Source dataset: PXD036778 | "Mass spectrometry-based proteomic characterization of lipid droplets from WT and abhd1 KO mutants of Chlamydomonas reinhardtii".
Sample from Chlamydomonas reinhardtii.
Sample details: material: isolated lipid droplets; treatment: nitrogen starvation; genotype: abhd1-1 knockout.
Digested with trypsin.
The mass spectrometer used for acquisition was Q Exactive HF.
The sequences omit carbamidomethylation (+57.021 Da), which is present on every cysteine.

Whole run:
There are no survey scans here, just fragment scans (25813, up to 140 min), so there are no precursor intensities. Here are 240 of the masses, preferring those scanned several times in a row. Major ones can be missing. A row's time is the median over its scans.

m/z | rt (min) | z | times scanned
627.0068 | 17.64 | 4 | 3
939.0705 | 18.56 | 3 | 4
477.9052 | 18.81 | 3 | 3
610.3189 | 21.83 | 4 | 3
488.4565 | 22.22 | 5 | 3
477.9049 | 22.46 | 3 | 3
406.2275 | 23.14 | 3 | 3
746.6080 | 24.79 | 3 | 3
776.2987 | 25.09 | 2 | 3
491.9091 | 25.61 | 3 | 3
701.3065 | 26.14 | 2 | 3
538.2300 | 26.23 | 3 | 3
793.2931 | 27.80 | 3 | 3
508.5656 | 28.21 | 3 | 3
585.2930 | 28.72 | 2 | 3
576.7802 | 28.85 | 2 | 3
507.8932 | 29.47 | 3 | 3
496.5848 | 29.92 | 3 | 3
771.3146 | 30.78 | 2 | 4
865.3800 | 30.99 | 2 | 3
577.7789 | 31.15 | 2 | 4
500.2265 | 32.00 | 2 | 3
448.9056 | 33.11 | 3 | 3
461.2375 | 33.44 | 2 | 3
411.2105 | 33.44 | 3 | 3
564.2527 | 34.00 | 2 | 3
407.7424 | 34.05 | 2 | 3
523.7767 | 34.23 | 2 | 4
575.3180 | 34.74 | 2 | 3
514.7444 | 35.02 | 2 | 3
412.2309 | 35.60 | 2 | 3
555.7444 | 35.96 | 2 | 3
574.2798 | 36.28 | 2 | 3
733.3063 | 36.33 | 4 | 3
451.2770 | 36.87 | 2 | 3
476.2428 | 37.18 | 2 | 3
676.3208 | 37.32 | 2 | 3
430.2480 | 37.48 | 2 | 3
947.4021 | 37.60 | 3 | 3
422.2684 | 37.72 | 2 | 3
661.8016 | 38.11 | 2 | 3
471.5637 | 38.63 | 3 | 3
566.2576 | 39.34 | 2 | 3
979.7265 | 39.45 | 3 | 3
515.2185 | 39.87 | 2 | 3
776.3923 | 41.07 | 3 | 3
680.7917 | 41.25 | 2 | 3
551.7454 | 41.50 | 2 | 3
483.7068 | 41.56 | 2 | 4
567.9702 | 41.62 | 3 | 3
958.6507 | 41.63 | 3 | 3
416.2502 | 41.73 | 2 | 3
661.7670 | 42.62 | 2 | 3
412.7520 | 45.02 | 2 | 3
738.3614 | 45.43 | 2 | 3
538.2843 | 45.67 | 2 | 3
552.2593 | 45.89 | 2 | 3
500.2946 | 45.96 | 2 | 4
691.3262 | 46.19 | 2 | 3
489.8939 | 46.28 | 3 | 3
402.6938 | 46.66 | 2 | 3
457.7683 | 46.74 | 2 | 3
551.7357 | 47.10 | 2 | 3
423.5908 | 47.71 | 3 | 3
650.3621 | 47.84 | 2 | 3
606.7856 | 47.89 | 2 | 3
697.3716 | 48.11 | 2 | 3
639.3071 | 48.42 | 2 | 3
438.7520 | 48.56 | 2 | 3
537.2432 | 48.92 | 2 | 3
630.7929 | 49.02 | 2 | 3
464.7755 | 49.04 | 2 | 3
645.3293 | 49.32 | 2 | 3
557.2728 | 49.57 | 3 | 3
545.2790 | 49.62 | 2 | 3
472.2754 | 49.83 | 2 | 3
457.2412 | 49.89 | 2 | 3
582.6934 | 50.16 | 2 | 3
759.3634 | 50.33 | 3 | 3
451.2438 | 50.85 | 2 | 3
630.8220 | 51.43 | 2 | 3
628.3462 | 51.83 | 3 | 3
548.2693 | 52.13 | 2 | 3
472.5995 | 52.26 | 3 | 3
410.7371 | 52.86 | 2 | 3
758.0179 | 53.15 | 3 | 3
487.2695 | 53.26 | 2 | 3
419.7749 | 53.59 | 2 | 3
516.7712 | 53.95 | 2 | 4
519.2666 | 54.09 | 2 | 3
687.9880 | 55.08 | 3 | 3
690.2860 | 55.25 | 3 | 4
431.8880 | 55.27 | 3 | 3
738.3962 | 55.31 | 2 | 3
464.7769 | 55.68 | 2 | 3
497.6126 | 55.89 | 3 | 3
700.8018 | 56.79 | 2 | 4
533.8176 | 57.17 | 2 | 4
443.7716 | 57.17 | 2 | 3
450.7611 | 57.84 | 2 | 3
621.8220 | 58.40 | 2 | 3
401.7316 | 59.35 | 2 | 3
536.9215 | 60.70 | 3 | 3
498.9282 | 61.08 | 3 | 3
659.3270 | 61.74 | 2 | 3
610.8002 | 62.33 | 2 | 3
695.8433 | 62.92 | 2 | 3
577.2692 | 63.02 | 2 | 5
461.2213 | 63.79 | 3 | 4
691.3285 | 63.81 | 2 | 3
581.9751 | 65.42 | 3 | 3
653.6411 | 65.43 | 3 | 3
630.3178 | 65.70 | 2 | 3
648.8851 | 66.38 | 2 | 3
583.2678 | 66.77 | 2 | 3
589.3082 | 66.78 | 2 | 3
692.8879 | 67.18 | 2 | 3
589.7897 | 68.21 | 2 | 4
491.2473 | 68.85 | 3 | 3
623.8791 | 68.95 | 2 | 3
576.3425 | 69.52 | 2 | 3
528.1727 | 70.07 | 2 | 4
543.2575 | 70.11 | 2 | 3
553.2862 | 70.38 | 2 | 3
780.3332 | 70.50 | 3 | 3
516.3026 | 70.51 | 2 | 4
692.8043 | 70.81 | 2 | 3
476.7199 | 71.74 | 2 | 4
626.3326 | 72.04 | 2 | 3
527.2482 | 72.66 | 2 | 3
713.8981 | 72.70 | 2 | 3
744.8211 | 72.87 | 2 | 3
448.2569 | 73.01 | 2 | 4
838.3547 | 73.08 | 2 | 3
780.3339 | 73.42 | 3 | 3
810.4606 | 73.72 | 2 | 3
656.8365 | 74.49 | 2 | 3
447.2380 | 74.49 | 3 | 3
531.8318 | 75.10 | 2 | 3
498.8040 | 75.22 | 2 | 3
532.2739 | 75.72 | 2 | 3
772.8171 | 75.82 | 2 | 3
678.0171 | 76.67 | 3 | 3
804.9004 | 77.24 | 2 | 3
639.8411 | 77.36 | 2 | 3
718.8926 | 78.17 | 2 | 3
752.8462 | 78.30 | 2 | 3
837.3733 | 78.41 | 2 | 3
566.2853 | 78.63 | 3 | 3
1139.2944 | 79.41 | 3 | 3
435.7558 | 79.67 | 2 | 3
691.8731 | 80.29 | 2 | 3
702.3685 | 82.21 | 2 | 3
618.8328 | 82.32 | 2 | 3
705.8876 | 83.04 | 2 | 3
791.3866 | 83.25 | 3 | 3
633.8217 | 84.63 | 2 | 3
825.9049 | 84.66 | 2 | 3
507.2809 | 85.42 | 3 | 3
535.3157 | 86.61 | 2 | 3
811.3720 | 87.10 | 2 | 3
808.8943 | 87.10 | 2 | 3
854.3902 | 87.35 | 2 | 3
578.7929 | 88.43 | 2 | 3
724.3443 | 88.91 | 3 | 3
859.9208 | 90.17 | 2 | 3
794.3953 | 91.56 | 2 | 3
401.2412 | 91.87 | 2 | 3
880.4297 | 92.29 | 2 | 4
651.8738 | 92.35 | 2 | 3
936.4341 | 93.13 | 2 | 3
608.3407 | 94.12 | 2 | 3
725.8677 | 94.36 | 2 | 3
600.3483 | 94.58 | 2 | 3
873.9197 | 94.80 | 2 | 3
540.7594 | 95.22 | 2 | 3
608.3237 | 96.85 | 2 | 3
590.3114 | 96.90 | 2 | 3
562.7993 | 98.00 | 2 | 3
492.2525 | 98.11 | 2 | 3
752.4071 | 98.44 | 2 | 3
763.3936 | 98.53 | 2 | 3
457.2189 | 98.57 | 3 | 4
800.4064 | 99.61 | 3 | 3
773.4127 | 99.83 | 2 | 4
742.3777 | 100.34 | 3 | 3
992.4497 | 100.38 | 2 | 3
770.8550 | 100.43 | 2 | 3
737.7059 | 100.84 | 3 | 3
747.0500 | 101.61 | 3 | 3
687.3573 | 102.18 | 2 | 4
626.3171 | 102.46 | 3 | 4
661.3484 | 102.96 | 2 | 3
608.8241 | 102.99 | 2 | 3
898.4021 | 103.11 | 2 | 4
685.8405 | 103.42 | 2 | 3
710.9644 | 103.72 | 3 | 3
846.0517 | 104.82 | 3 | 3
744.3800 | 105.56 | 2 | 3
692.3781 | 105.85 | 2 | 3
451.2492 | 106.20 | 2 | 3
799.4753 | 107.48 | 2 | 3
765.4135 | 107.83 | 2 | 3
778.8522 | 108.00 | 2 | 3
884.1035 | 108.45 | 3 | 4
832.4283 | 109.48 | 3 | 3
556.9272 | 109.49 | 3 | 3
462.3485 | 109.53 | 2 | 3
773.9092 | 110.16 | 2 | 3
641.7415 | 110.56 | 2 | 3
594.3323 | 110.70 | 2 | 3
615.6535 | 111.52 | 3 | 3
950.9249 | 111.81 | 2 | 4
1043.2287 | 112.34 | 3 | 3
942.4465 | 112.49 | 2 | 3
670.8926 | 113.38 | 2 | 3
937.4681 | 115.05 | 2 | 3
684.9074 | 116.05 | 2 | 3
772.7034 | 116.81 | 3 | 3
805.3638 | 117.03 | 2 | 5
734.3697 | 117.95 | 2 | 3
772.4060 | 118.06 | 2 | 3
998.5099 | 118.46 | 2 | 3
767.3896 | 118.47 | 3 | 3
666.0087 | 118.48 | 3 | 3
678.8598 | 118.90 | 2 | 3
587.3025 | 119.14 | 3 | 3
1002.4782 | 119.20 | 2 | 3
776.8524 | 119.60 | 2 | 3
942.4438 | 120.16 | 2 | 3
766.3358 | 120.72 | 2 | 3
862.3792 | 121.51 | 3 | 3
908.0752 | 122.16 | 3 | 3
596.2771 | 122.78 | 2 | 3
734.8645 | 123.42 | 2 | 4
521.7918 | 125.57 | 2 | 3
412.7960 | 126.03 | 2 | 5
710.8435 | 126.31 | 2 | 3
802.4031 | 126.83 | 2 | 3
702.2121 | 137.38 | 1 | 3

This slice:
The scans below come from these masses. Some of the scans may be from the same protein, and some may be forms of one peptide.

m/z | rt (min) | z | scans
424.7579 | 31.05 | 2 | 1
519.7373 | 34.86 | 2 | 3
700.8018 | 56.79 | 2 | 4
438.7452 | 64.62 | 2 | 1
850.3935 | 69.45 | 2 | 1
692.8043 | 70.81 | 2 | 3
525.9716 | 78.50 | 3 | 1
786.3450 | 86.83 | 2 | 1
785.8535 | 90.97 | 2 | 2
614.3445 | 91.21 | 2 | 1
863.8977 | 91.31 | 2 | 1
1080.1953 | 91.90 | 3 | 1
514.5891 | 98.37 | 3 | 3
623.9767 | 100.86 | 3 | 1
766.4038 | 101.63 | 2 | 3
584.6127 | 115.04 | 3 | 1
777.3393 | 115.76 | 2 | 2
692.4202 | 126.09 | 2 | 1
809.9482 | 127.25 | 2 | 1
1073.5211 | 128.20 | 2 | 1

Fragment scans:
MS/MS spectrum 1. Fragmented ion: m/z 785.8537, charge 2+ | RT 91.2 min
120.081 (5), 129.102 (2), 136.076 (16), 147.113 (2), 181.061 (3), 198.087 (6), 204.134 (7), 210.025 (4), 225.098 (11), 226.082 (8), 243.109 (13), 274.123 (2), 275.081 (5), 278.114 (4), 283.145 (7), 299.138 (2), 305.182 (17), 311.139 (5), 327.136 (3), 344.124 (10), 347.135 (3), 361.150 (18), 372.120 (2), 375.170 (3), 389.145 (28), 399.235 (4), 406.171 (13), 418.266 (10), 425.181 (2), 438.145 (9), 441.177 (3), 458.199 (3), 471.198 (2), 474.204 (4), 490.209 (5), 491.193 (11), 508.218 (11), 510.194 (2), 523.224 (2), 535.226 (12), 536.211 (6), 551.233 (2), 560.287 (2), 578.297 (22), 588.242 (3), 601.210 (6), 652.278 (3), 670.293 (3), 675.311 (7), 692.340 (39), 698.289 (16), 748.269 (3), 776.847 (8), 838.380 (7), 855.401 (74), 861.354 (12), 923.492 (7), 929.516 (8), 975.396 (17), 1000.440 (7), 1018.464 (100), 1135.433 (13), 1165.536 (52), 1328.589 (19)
First choice: QNYFYYNCLTGK (99%)
Protein: Betaine lipid synthase (BTA1, Q6DN05)
Peak annotations: F immonium at 120.081 | y1-H2O at 129.102 | Y immonium at 136.076 | y1 at 147.113 | y2 at 204.134 | b2-H2O at 225.098 | b2-NH3 at 226.082 | b2 at 243.109 | CL internal at 274.123 | NC internal at 275.081 | NY internal at 278.114 | YF-CO internal at 283.145 | YY-CO internal at 299.138 | y3 at 305.182 | YF internal at 311.139 | YY internal at 327.136 | CLT internal at 375.170 | b3-NH3 at 389.145 | b3 at 406.171 | y4 at 418.266 | NYF internal at 425.181 | YNC internal at 438.145 | YYN internal at 441.177 | YFY internal at 474.204 | b4-H2O at 535.226 | b4-NH3 at 536.211 | y5-H2O at 560.287 | y5 at 578.297 | NYFY internal at 588.242 | YYNC internal at 601.210 | y6-NH3 at 675.311 | y6 at 692.340 | b5-H2O at 698.289 | parent-H2O^2 at 776.847 | y7-NH3 at 838.380 | y7 at 855.401 | b6-H2O at 861.354 | b7-H2O at 975.396 | y8 at 1018.464 | b8-H2O at 1135.433 | y9 at 1165.536 | y10 at 1328.589

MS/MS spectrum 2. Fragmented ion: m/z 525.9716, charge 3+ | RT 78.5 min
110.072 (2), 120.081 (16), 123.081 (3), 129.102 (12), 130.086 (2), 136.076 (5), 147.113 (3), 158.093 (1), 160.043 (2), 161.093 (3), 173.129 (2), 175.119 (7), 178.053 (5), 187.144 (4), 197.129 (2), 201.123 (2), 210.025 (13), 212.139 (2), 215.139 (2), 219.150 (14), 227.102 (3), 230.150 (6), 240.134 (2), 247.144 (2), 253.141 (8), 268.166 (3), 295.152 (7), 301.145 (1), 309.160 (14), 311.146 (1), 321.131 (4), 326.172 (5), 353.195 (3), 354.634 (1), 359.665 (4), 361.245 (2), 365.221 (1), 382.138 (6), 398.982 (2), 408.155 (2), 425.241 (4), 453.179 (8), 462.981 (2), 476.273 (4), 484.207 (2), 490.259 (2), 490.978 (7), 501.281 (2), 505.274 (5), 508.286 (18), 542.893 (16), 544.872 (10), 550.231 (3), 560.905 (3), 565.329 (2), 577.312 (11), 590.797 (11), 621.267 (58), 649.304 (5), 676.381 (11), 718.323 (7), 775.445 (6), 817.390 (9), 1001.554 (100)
First choice: FVVTKPEVVTDTLK (99%)
Protein: Mitochondrial inner membrane translocase (CHLRE_10g434250v5, A0A2K3DA29)
Peak annotations: F immonium at 120.081 | y1-H2O at 129.102 | y1-NH3 at 130.086 | y1 at 147.113 | a2 at 219.150 | b2 at 247.144 | PEV internal at 326.172 | y3 at 361.245 | PEVV internal at 425.241 | y4 at 476.273 | y9^2 at 501.281 | y10^2 at 565.329 | y5 at 577.312 | y6 at 676.381 | y7 at 775.445 | y9 at 1001.554

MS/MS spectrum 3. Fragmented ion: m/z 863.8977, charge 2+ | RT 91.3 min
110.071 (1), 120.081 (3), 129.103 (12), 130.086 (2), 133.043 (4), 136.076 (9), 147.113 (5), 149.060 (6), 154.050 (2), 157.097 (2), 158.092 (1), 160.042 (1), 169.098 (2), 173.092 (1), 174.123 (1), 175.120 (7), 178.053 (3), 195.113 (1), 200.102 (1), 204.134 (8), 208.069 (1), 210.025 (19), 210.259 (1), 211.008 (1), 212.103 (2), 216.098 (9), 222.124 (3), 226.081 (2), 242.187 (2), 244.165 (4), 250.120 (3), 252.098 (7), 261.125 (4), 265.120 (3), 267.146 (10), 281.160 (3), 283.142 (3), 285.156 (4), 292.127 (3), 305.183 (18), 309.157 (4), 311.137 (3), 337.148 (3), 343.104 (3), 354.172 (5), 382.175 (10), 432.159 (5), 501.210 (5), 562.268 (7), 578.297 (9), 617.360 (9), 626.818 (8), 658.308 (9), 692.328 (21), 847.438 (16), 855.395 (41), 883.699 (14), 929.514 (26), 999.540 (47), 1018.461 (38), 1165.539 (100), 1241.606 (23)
Against scan 1, the neutral mass is about 156.09 Da heavier. The peaks in common include scan 1's y1, y2, y3, y5, y7, y8 and y9. Moved by the same mass: that scan's b3 to 562.268 (b4 here).
First choice: K(+27.99)QNYFYYNCLTGK (75%); alternatively (+27.99)-KQNYFYYNCLTGK (15%)
Protein: Betaine lipid synthase (BTA1, Q6DN05)
Peak annotations for the first candidate: F immonium at 120.081 | a1 at 129.103 | y1-NH3 at 130.086 | C(cam) immonium at 133.043 | Y immonium at 136.076 | y1 at 147.113 | y2 at 204.134 | b2-H2O at 267.146 | b2 at 285.156 | y3 at 305.183 | YF internal at 311.137 | b3-NH3 at 382.175 | b4 at 562.268 | y5 at 578.297 | y7 at 855.395 | y8 at 1018.461 | y9 at 1165.539

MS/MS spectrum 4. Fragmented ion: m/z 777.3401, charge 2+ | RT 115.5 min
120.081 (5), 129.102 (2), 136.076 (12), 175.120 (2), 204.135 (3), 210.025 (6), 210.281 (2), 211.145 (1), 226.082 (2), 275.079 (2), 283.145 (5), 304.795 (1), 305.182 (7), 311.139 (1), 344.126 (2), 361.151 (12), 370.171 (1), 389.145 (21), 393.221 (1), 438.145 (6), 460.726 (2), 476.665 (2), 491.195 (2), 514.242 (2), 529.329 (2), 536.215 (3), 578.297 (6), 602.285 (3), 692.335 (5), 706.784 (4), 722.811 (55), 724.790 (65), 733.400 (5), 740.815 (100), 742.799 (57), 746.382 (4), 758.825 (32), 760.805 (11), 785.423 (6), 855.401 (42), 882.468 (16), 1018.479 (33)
Relative to scan 1, the neutral mass is about 17.03 Da lighter. The peaks in common include that scan's y2, y3, y5, y6, y7 and y8. Moved by the same mass: that scan's b2 to 226.082, b3 to 389.145.
First choice: (-17.03)-QNYFYYNCLTGK (99%)
Protein: Betaine lipid synthase (BTA1, Q6DN05)
Peak annotations: F immonium at 120.081 | y1-H2O at 129.102 | Y immonium at 136.076 | y2 at 204.135 | b2 at 226.082 | y3 at 305.182 | a3 at 361.151 | b3 at 389.145 | YNC internal at 438.145 | b4 at 536.215 | y5 at 578.297 | y6 at 692.335 | y7 at 855.401 | y8 at 1018.479

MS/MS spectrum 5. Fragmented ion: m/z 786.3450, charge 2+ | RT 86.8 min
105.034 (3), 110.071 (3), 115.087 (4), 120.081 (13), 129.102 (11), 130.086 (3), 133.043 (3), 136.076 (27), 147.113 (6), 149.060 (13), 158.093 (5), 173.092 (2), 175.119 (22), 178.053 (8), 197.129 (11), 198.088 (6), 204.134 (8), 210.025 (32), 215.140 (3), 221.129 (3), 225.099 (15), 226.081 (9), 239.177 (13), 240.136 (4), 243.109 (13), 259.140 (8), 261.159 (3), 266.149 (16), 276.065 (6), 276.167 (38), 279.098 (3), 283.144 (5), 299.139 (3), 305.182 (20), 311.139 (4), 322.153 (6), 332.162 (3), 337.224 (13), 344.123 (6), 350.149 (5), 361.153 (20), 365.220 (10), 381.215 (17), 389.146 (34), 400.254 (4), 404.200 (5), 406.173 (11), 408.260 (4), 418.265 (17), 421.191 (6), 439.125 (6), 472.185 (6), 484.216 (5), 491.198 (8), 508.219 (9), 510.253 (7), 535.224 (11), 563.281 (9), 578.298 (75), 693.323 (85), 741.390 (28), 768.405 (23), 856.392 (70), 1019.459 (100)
Against scan 1, the neutral mass is about 0.98 Da heavier. Recurring here: that scan's b2, b3, y1, y2, y3, y4 and y5. Moved by the same mass: scan 1's y6 to 693.323, y7 to 856.392, y8 to 1019.459.
First choice: QNYFYYN(+0.98)CLTGK (99%)
Protein: Betaine lipid synthase (BTA1, Q6DN05)
Peak annotations: F immonium at 120.081 | y1-H2O at 129.102 | y1-NH3 at 130.086 | C(cam) immonium at 133.043 | Y immonium at 136.076 | y1 at 147.113 | LT-H2O internal at 197.129 | y2 at 204.134 | LT internal at 215.140 | b2-H2O at 225.099 | b2-NH3 at 226.081 | b2 at 243.109 | N(+0.98)C internal at 276.065 | YN(+0.98) internal at 279.098 | YF-CO internal at 283.144 | y3 at 305.182 | YF internal at 311.139 | b3-NH3 at 389.146 | y4-H2O at 400.254 | b3 at 406.173 | y4 at 418.265 | YN(+0.98)C internal at 439.125 | b4-H2O at 535.224 | y5 at 578.298 | y6 at 693.323 | y7 at 856.392 | y8 at 1019.459

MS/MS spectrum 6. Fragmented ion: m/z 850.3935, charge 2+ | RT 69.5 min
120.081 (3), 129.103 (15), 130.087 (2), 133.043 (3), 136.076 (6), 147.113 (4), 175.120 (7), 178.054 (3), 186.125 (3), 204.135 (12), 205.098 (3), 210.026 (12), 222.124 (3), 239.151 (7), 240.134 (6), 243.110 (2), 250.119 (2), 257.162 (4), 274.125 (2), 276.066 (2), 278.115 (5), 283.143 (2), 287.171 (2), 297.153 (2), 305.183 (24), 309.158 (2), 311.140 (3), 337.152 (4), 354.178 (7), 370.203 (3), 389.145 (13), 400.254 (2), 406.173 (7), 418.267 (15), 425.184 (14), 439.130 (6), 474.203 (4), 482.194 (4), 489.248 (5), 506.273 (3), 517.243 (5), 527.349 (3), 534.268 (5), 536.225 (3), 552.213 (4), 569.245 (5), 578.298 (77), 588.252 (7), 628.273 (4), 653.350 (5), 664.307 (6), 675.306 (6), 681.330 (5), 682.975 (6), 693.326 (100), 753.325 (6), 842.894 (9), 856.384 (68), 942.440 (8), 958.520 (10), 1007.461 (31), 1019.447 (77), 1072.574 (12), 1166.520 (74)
Compared with scan 5, the neutral mass is about 128.10 Da heavier. Recurring here: that scan's y1, y2, y3, y4, y5, y6, y7 and y8. Shifted by that mass: that scan's b3 to 534.268 (b4 here).
First choice: KQNYFYYN(+0.98)CLTGK (99%)
Protein: Betaine lipid synthase (BTA1, Q6DN05)
Peak annotations: F immonium at 120.081 | y1-H2O at 129.103 | y1-NH3 at 130.087 | C(cam) immonium at 133.043 | Y immonium at 136.076 | y1 at 147.113 | y2-H2O at 186.125 | y2 at 204.135 | b2-H2O at 239.151 | b2-NH3 at 240.134 | QN internal at 243.110 | NY-CO internal at 250.119 | b2 at 257.162 | CL internal at 274.125 | N(+0.98)C internal at 276.066 | NY internal at 278.115 | YF-CO internal at 283.143 | y3-H2O at 287.171 | y3 at 305.183 | YF internal at 311.140 | b3-NH3 at 354.178 | y4-H2O at 400.254 | QNY internal at 406.173 | y4 at 418.267 | NYF internal at 425.184 | YN(+0.98)C internal at 439.130 | YFY internal at 474.203 | a4 at 506.273 | b4-NH3 at 517.243 | b4 at 534.268 | YN(+0.98)CL internal at 552.213 | y5 at 578.298 | b5-NH3 at 664.307 | y6-H2O at 675.306 | b5 at 681.330 | y6 at 693.326 | y7 at 856.384 | b7 at 1007.461 | y8 at 1019.447 | y9 at 1166.520

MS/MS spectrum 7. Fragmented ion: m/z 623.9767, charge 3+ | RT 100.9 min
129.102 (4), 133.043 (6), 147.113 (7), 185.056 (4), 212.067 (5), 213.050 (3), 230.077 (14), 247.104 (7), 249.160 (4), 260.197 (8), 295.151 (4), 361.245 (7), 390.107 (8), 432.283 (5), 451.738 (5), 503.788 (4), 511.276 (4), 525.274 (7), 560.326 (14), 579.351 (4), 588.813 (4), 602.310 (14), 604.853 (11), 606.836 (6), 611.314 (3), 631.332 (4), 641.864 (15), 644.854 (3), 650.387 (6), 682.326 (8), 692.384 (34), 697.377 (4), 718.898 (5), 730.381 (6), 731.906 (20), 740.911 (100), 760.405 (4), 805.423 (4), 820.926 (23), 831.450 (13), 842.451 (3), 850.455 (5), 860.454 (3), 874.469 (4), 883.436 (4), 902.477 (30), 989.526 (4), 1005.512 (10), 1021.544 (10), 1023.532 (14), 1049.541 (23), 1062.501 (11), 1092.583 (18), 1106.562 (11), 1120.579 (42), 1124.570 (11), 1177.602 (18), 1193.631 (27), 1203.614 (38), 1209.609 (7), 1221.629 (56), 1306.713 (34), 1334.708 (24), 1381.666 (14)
First choice: DNCPTYLREAAFATLK (99%)
Protein: Betaine lipid synthase (BTA1, Q6DN05)
Peak annotations: y1-H2O at 129.102 | C(cam) immonium at 133.043 | y1 at 147.113 | b2-H2O at 212.067 | b2-NH3 at 213.050 | b2 at 230.077 | y2 at 260.197 | y3 at 361.245 | b3 at 390.107 | y4 at 432.283 | y9^2 at 503.788 | y10^2 at 560.326 | y5 at 579.351 | y11^2 at 641.864 | y6 at 650.387 | y12^2 at 692.384 | y13-H2O^2 at 731.906 | y13^2 at 740.911 | y14^2 at 820.926

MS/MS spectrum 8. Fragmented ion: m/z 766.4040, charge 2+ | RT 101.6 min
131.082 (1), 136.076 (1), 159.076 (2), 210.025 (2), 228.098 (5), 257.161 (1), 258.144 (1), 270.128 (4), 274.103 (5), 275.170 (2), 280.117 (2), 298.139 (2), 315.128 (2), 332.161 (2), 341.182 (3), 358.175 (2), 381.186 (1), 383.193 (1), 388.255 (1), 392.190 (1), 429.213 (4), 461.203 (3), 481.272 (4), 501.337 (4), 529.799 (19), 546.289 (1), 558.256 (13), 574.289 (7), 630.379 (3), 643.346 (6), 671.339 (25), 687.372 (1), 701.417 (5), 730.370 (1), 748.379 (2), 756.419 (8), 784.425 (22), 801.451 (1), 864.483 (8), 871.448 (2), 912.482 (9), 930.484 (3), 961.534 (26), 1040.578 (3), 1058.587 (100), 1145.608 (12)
First choice: SAS(+27.99)LSPPYAELIQK (60%); alternatively SASLS(+27.99)PPYAELIQK (20%); alternatively (+27.99)-SASLSPPYAELIQK (5%); alternatively something unlisted (15%)
Protein: Betaine lipid synthase (BTA1, Q6DN05)
Peak annotations for the first candidate: a2 at 131.082 | Y immonium at 136.076 | b2 at 159.076 | y2-H2O at 257.161 | y2-NH3 at 258.144 | b3 at 274.103 | y2 at 275.170 | PYA internal at 332.161 | PPY internal at 358.175 | y3 at 388.255 | PPYA internal at 429.213 | PYAE internal at 461.203 | y8^2 at 481.272 | y4 at 501.337 | y9^2 at 529.799 | PPYAE internal at 558.256 | PYAEL internal at 574.289 | y5 at 630.379 | PPYAEL internal at 671.339 | y12^2 at 687.372 | y6 at 701.417 | y7 at 864.483 | y8 at 961.534 | y9-H2O at 1040.578 | y9 at 1058.587 | y10 at 1145.608

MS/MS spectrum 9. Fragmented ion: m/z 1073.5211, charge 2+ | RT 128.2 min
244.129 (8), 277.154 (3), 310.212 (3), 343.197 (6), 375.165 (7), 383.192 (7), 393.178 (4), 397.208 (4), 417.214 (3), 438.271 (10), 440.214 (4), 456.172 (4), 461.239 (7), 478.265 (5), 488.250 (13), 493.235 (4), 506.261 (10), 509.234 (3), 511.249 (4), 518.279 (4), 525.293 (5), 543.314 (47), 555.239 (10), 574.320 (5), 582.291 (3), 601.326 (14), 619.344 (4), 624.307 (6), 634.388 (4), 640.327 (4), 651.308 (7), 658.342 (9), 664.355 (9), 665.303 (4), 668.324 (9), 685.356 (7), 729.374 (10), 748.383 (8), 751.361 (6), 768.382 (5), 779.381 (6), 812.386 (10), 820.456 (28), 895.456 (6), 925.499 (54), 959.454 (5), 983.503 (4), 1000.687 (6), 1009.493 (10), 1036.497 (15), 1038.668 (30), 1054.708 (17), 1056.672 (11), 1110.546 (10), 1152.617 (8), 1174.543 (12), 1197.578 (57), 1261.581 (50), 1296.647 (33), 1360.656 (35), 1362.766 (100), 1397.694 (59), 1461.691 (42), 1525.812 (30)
First choice: SGVVDNLTVSTNFFM(+15.99)EELK (99%)
Protein: Betaine lipid synthase (BTA1, Q6DN05)
Peak annotations: b3 at 244.129 | b4 at 343.197 | b5-H2O at 440.214 | y4 at 518.279 | b6-NH3 at 555.239 | b7-NH3 at 668.324 | b7 at 685.356 | y6-CH4SO at 748.383 | b8-H2O at 768.382 | y13-NH3^2 at 779.381 | y6 at 812.386 | y7-CH4SO at 895.456 | y7 at 959.454 | y8-CH4SO at 1009.493 | y9-CH4SO at 1110.546 | y9 at 1174.543 | y10-CH4SO at 1197.578 | y10 at 1261.581 | y11-CH4SO at 1296.647 | y11 at 1360.656 | y12-CH4SO at 1397.694 | y12 at 1461.691
Probably co-isolated: LSAAYLYPLVQPVADPALDK [z=2] - b5 at 506.261 | y5 at 543.314 | b6 at 619.344 | y6 at 658.342 | y7 at 729.374 | y9 at 925.499 | y13 at 1362.766

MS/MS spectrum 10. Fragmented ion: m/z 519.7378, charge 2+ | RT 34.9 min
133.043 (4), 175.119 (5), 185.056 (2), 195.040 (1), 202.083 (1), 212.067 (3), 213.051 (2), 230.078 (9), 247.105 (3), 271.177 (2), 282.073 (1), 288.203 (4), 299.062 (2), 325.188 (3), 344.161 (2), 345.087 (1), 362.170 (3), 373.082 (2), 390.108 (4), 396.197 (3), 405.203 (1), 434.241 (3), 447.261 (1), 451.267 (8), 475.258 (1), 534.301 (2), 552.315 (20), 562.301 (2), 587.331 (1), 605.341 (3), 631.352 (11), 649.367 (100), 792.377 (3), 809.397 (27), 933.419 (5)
Compared with scan 7, the neutral mass is about 831.45 Da lighter. Shared peaks include that scan's b2 and b3. Moved by the same mass, divided by the ion's charge: scan 7's y13^2 to 325.188 (y5^2 here), y14^2 to 405.203 (y6^2 here).
First choice: DNCPTYLR (99%)
Protein: Betaine lipid synthase (BTA1, Q6DN05)
Peak annotations: C(cam) immonium at 133.043 | y1 at 175.119 | a2 at 202.083 | b2-H2O at 212.067 | b2-NH3 at 213.051 | b2 at 230.078 | y2-NH3 at 271.177 | y2 at 288.203 | y5^2 at 325.188 | PTY-H2O internal at 344.161 | PTY internal at 362.170 | b3-NH3 at 373.082 | b3 at 390.108 | y6-H2O^2 at 396.197 | y6^2 at 405.203 | y3-NH3 at 434.241 | y3 at 451.267 | PTYL internal at 475.258 | y4-H2O at 534.301 | y4 at 552.315 | y5-H2O at 631.352 | y5 at 649.367 | y6-NH3 at 792.377 | y6 at 809.397

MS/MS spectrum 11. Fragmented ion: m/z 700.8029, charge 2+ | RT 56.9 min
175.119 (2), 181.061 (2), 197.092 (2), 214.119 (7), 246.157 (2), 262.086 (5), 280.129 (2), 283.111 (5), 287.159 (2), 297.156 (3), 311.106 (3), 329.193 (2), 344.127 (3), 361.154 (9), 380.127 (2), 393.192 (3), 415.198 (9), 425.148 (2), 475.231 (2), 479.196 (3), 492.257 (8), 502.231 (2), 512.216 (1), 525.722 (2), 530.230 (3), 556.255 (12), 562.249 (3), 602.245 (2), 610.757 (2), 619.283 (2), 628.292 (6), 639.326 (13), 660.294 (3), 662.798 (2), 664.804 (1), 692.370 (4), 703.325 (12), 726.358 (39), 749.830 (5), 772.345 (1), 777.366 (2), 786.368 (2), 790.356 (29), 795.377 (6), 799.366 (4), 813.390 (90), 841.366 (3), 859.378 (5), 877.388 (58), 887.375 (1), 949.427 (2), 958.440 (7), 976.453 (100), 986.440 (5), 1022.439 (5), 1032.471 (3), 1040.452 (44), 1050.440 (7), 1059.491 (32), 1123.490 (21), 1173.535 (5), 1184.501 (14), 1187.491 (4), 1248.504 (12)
First choice: VNM(+15.99)YSSFYM(+15.99)AR (99%)
Protein: Betaine lipid synthase (BTA1, Q6DN05)
Peak annotations: y1 at 175.119 | b2-NH3 at 197.092 | b2 at 214.119 | y2 at 246.157 | b3-CH4SO at 297.156 | y3-CH4SO at 329.193 | b3-NH3 at 344.127 | b3 at 361.154 | y3 at 393.192 | NM(+15.99)Y internal at 425.148 | y4-CH4SO at 492.257 | y8-NH3^2 at 512.216 | y4 at 556.255 | y5-CH4SO at 639.326 | y5 at 703.325 | y6-CH4SO at 726.358 | y6-H2O at 772.345 | y6 at 790.356 | y7-CH4SO at 813.390 | y7-H2O at 859.378 | y7 at 877.388 | y8-CH4SO at 976.453 | y8-H2O at 1022.439 | y8 at 1040.452 | y9-CH4SO at 1123.490 | y9 at 1187.491

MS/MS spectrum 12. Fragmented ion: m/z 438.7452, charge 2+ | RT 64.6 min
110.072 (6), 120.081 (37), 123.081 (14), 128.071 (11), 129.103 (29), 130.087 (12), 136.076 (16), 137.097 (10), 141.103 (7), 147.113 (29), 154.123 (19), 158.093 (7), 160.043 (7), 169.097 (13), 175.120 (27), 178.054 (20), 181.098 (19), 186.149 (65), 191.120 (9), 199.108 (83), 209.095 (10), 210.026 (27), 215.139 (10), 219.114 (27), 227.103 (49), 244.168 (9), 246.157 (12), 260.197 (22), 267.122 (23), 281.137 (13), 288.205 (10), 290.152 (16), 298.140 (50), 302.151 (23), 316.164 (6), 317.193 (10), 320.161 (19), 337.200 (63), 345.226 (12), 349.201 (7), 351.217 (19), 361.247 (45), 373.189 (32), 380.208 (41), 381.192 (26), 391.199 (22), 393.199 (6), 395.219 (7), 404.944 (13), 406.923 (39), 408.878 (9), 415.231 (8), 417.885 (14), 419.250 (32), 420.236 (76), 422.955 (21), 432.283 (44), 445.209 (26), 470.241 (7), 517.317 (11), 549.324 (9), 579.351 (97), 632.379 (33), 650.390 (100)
Relative to scan 7, the neutral mass is about 993.43 Da lighter. The peaks in common include scan 7's y1, y2, y3, y4, y5 and y6.
First choice: (+26.02)-EAAFATLK (90%)
Protein: Betaine lipid synthase (BTA1, Q6DN05)
Peak annotations: F immonium at 120.081 | a1 at 128.071 | y1-H2O at 129.103 | y1-NH3 at 130.087 | y1 at 147.113 | AF-CO internal at 191.120 | a2 at 199.108 | b2-H2O at 209.095 | TL internal at 215.139 | AF internal at 219.114 | b2 at 227.103 | y2 at 260.197 | AAF internal at 290.152 | b3 at 298.140 | FAT-H2O internal at 302.151 | FAT internal at 320.161 | y3 at 361.247 | AFAT internal at 391.199 | y4 at 432.283 | b4 at 445.209 | y5 at 579.351 | y6-H2O at 632.379 | y6 at 650.390

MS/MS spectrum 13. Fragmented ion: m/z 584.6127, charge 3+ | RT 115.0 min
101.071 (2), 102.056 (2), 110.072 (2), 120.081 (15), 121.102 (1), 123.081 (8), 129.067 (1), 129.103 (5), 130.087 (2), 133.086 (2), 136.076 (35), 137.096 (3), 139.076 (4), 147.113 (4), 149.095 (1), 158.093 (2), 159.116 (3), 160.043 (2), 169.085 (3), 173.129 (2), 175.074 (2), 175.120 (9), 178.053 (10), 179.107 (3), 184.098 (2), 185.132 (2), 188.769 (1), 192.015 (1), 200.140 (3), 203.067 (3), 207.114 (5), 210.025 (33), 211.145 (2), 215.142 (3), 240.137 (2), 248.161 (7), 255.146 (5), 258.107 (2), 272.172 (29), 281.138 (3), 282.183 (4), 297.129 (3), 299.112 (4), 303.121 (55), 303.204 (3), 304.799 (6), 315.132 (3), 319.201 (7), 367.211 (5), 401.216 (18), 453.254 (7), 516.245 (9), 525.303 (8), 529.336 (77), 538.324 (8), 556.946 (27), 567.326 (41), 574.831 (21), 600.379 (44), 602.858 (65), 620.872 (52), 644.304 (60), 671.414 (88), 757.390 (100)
First choice: SDFFGEQALLQDEPR (99%)
Protein: cGMP-dependent protein kinase (CHLRE_12g493250v5, A8JDQ7)
Peak annotations: Q immonium at 101.071 | E immonium at 102.056 | F immonium at 120.081 | y1-NH3 at 158.093 | a2 at 175.074 | y1 at 175.120 | b2 at 203.067 | y2-NH3 at 255.146 | y2 at 272.172 | GEQ internal at 315.132 | y3 at 401.216 | y4 at 516.245 | y5 at 644.304 | y6 at 757.390

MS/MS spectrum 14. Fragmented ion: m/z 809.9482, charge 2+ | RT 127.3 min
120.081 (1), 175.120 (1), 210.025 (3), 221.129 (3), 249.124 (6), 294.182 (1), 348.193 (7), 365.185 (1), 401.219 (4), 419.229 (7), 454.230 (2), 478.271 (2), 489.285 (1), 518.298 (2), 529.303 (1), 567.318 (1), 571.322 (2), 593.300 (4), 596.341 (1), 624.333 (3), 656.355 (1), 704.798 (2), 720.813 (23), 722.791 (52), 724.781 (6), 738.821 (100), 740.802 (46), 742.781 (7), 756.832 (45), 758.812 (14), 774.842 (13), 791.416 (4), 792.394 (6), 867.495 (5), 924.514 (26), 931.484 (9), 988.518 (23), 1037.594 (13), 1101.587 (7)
First choice: TFVAVLGPLQDIM(+15.99)AK (99%)
Protein: cGMP-dependent protein kinase (CHLRE_12g493250v5, A8JDQ7)
Peak annotations: F immonium at 120.081 | a2 at 221.129 | b2 at 249.124 | b3 at 348.193 | y3 at 365.185 | b4-H2O at 401.219 | b4 at 419.229 | y4 at 478.271 | b5 at 518.298 | y5 at 593.300 | y8-CH4SO at 867.495 | y9-CH4SO at 924.514 | y8 at 931.484 | y9 at 988.518 | y10-CH4SO at 1037.594 | y10 at 1101.587

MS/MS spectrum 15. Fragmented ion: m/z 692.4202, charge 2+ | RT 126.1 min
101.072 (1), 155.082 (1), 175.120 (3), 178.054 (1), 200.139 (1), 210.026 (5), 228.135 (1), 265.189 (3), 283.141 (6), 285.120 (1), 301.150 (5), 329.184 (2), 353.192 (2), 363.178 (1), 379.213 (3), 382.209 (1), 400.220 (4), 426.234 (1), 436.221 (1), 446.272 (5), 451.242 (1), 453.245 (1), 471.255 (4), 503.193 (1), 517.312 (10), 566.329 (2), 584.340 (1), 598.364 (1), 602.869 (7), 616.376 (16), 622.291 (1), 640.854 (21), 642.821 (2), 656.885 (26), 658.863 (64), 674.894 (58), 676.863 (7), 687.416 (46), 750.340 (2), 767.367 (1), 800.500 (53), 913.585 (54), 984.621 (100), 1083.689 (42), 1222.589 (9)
First choice: ATQVALLAVASLAR (99%)
Protein: Uncharacterized protein (CHLRE_15g640650v5, A0A2K3CWM5)
Peak annotations: Q immonium at 101.072 | b2-H2O at 155.082 | y1 at 175.120 | QV-CO internal at 200.139 | QV internal at 228.135 | b3-H2O at 283.141 | b3 at 301.150 | TQV internal at 329.184 | b4-H2O at 382.209 | b4 at 400.220 | y4 at 446.272 | b5-H2O at 453.245 | b5 at 471.255 | y5 at 517.312 | b6-H2O at 566.329 | b6 at 584.340 | y6-H2O at 598.364 | y6 at 616.376 | y7 at 687.416 | y8 at 800.500 | y9 at 913.585 | y10 at 984.621 | y11 at 1083.689

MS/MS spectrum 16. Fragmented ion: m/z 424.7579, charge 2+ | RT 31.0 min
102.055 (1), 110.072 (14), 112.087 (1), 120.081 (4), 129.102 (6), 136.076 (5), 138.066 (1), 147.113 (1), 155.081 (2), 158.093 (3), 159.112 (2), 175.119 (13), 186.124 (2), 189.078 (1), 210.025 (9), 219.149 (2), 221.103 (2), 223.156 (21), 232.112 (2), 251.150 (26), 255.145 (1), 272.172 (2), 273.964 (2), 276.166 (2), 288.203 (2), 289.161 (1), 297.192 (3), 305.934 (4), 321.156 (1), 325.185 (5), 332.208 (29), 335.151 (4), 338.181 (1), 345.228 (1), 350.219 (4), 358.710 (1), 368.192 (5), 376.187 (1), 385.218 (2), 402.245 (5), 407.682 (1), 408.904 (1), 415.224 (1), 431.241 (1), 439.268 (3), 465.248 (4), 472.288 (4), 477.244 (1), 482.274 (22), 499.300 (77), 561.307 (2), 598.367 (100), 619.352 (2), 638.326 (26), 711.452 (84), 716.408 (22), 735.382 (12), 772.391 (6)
First choice: HLVPGGLR (99%)
Protein: Uncharacterized protein (CHLRE_15g640650v5, A0A2K3CWM5)
Peak annotations: H immonium at 110.072 | R-NH3 immonium at 112.087 | PG internal at 155.081 | y1-NH3 at 158.093 | y1 at 175.119 | a2 at 223.156 | b2 at 251.150 | y2 at 288.203 | PGGL internal at 325.185 | b3-H2O at 332.208 | y3 at 345.228 | b3 at 350.219 | y4-NH3 at 385.218 | y4 at 402.245 | y5-NH3 at 482.274 | y5 at 499.300 | y6 at 598.367 | y7 at 711.452

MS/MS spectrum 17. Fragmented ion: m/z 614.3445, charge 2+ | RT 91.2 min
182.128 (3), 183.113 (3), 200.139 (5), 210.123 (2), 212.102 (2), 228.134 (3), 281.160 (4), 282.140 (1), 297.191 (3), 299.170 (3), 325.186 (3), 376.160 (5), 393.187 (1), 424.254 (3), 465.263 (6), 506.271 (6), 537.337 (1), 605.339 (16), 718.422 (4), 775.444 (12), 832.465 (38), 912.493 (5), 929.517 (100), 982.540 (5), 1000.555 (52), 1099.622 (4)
First choice: QVAPGGIVIW(+31.99)R (90%)
Protein: Betaine lipid synthase (BTA1, Q6DN05)
Peak annotations: a2 at 200.139 | b2-H2O at 210.123 | PGG internal at 212.102 | b2 at 228.134 | b3-H2O at 281.160 | b3 at 299.170 | VAPG internal at 325.186 | y2-NH3 at 376.160 | y2 at 393.187 | PGGIV internal at 424.254 | y8^2 at 465.263 | y3 at 506.271 | PGGIVI internal at 537.337 | y4 at 605.339 | y5 at 718.422 | y6 at 775.444 | y7 at 832.465 | y8-NH3 at 912.493 | y8 at 929.517 | y9 at 1000.555 | y10 at 1099.622

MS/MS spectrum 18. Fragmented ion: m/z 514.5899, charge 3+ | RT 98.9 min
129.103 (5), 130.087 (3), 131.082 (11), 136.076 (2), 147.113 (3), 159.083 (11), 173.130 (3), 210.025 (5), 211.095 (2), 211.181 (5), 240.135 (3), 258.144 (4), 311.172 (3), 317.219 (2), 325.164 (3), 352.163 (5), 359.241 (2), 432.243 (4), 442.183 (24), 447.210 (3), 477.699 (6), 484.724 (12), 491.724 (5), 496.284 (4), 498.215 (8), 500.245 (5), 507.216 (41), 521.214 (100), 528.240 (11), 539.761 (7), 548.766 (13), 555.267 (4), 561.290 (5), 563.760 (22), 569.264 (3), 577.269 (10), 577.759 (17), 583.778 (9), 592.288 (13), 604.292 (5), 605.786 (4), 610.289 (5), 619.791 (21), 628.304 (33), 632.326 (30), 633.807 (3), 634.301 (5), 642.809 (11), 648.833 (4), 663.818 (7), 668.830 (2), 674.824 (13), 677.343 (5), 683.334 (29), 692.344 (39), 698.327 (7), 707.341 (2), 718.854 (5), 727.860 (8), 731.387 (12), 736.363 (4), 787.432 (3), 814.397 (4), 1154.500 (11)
First choice: SASLSPPYAELIQK and a calcium ion in place of two protons (+37.947 Da), position not fixed by the fragments (90%)
Protein: Betaine lipid synthase (BTA1, Q6DN05)
Peak annotations: y1-H2O at 129.103 | y1-NH3 at 130.087 | a2 at 131.082 | Y immonium at 136.076 | y1 at 147.113 | y2-NH3 at 258.144 | y8-NH3^2 at 491.724 | y8^2 at 500.245 | y9-H2O^2 at 539.761 | y9^2 at 548.766 | y10-NH3^2 at 583.778 | y10^2 at 592.288 | y11^2 at 648.833 | y12-H2O^2 at 683.334 | y12^2 at 692.344 | y13-H2O^2 at 718.854 | y13^2 at 727.860 | b11 at 1154.500

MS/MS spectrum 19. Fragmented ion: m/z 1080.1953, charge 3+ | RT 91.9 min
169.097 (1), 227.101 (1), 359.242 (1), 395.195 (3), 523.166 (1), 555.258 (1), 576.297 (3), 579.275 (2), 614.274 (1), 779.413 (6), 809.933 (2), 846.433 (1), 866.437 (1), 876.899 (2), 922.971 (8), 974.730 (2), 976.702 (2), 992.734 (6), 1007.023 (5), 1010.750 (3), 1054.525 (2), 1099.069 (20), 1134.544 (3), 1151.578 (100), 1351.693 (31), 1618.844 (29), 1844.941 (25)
First choice: GEEPAASVEATPSPAPEPAVSLPSTSPAHDALR (90%)
Protein: Mitochondrial inner membrane translocase (CHLRE_10g434250v5, A0A2K3DA29)
Peak annotations: PA internal at 169.097 | EP internal at 227.101 | y3 at 359.242 | PAPE internal at 395.195 | y11^2 at 576.297 | PSPAPE internal at 579.275 | y7 at 779.413 | y16^2 at 809.933 | y8 at 866.437 | y18^2 at 922.971 | y20^2 at 1007.023 | y10 at 1054.525 | y22^2 at 1099.069 | y11-NH3 at 1134.544 | y11 at 1151.578 | y13 at 1351.693 | y16 at 1618.844 | y18 at 1844.941

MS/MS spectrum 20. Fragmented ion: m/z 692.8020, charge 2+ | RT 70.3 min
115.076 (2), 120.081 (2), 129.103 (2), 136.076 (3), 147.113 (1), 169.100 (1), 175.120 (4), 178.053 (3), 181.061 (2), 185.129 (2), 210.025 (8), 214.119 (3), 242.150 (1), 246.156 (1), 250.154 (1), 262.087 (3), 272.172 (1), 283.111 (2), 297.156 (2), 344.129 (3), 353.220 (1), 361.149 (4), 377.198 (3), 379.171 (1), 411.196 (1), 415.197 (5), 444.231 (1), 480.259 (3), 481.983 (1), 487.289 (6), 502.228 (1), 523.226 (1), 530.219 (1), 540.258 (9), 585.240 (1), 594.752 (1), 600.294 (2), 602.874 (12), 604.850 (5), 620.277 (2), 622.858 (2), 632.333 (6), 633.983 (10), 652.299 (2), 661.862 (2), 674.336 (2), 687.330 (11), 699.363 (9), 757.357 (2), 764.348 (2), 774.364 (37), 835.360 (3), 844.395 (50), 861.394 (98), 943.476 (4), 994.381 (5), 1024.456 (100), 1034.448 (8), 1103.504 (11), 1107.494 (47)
Against scan 11, the neutral mass is about 16.00 Da lighter. The peaks in common include that scan's b2, y1 and y2. Shifted by that mass: scan 11's y3 to 377.198, y4 to 540.258, y5 to 687.330, y6 to 774.364, y7 to 861.394.
First choice: VNM(+15.99)YSSFYMAR (99%)
Protein: Betaine lipid synthase (BTA1, Q6DN05)
Peak annotations: F immonium at 120.081 | Y immonium at 136.076 | y1 at 175.120 | b2 at 214.119 | y2 at 246.156 | NM(+15.99) internal at 262.087 | b3-CH4SO at 297.156 | b3-NH3 at 344.129 | y3 at 377.198 | y6-NH3^2 at 379.171 | y4 at 540.258 | y5 at 687.330 | y6 at 774.364 | y7 at 861.394 | y8 at 1024.456 | y9-CH4SO at 1107.494

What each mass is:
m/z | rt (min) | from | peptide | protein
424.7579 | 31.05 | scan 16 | HLVPGGLR | Uncharacterized protein (A0A2K3CWM5)
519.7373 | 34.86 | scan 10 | DNCPTYLR | BTA1
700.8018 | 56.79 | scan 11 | VNM(+15.99)YSSFYM(+15.99)AR | BTA1
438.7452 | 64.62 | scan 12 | (+26.02)-EAAFATLK | BTA1
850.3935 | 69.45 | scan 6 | KQNYFYYN(+0.98)CLTGK | BTA1
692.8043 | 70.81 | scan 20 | VNM(+15.99)YSSFYMAR | BTA1
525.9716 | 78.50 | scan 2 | FVVTKPEVVTDTLK | Mitochondrial inner membrane translocase (A0A2K3DA29)
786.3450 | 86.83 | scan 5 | QNYFYYN(+0.98)CLTGK | BTA1
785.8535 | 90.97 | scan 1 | QNYFYYNCLTGK | BTA1
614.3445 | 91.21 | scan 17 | QVAPGGIVIW(+31.99)R | BTA1
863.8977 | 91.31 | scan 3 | K(+27.99)QNYFYYNCLTGK (site uncertain) | BTA1
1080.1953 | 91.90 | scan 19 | GEEPAASVEATPSPAPEPAVSLPSTSPAHDALR | Mitochondrial inner membrane translocase (A0A2K3DA29)
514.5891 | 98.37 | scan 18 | SASLSPPYAELIQK, carrying a calcium ion in place of two protons (+37.947 Da) at an undetermined site | BTA1
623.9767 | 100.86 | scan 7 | DNCPTYLREAAFATLK | BTA1
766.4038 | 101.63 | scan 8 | SAS(+27.99)LSPPYAELIQK (site uncertain) | BTA1
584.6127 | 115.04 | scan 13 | SDFFGEQALLQDEPR | cGMP-dependent protein kinase (A8JDQ7)
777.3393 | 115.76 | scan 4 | (-17.03)-QNYFYYNCLTGK | BTA1
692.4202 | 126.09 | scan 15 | ATQVALLAVASLAR | Uncharacterized protein (A0A2K3CWM5)
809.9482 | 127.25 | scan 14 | TFVAVLGPLQDIM(+15.99)AK | cGMP-dependent protein kinase (A8JDQ7)
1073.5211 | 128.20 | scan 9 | SGVVDNLTVSTNFFM(+15.99)EELK | BTA1

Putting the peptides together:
- Scans 1, 3, 4, 5, 6, 7, 8, 9, 10, 11, 12, 17, 18 and 20: 9 peptides of Betaine lipid synthase (BTA1, Q6DN05). These scans cover residues 524-536, 540-574, 605-629 and 648-658 of its 666 residues.
- Scans 2 and 19: 2 peptides of Mitochondrial inner membrane translocase (CHLRE_10g434250v5, A0A2K3DA29). These scans cover residues 14-46 and 134-147 of its 241 residues.
- Scans 13 and 14: 2 peptides of cGMP-dependent protein kinase (CHLRE_12g493250v5, A8JDQ7). These scans cover residues 256-270 and 289-303 of its 720 residues.
- Scans 15 and 16: 2 peptides of Uncharacterized protein (CHLRE_15g640650v5, A0A2K3CWM5). These scans cover residues 111-132 of its 377 residues.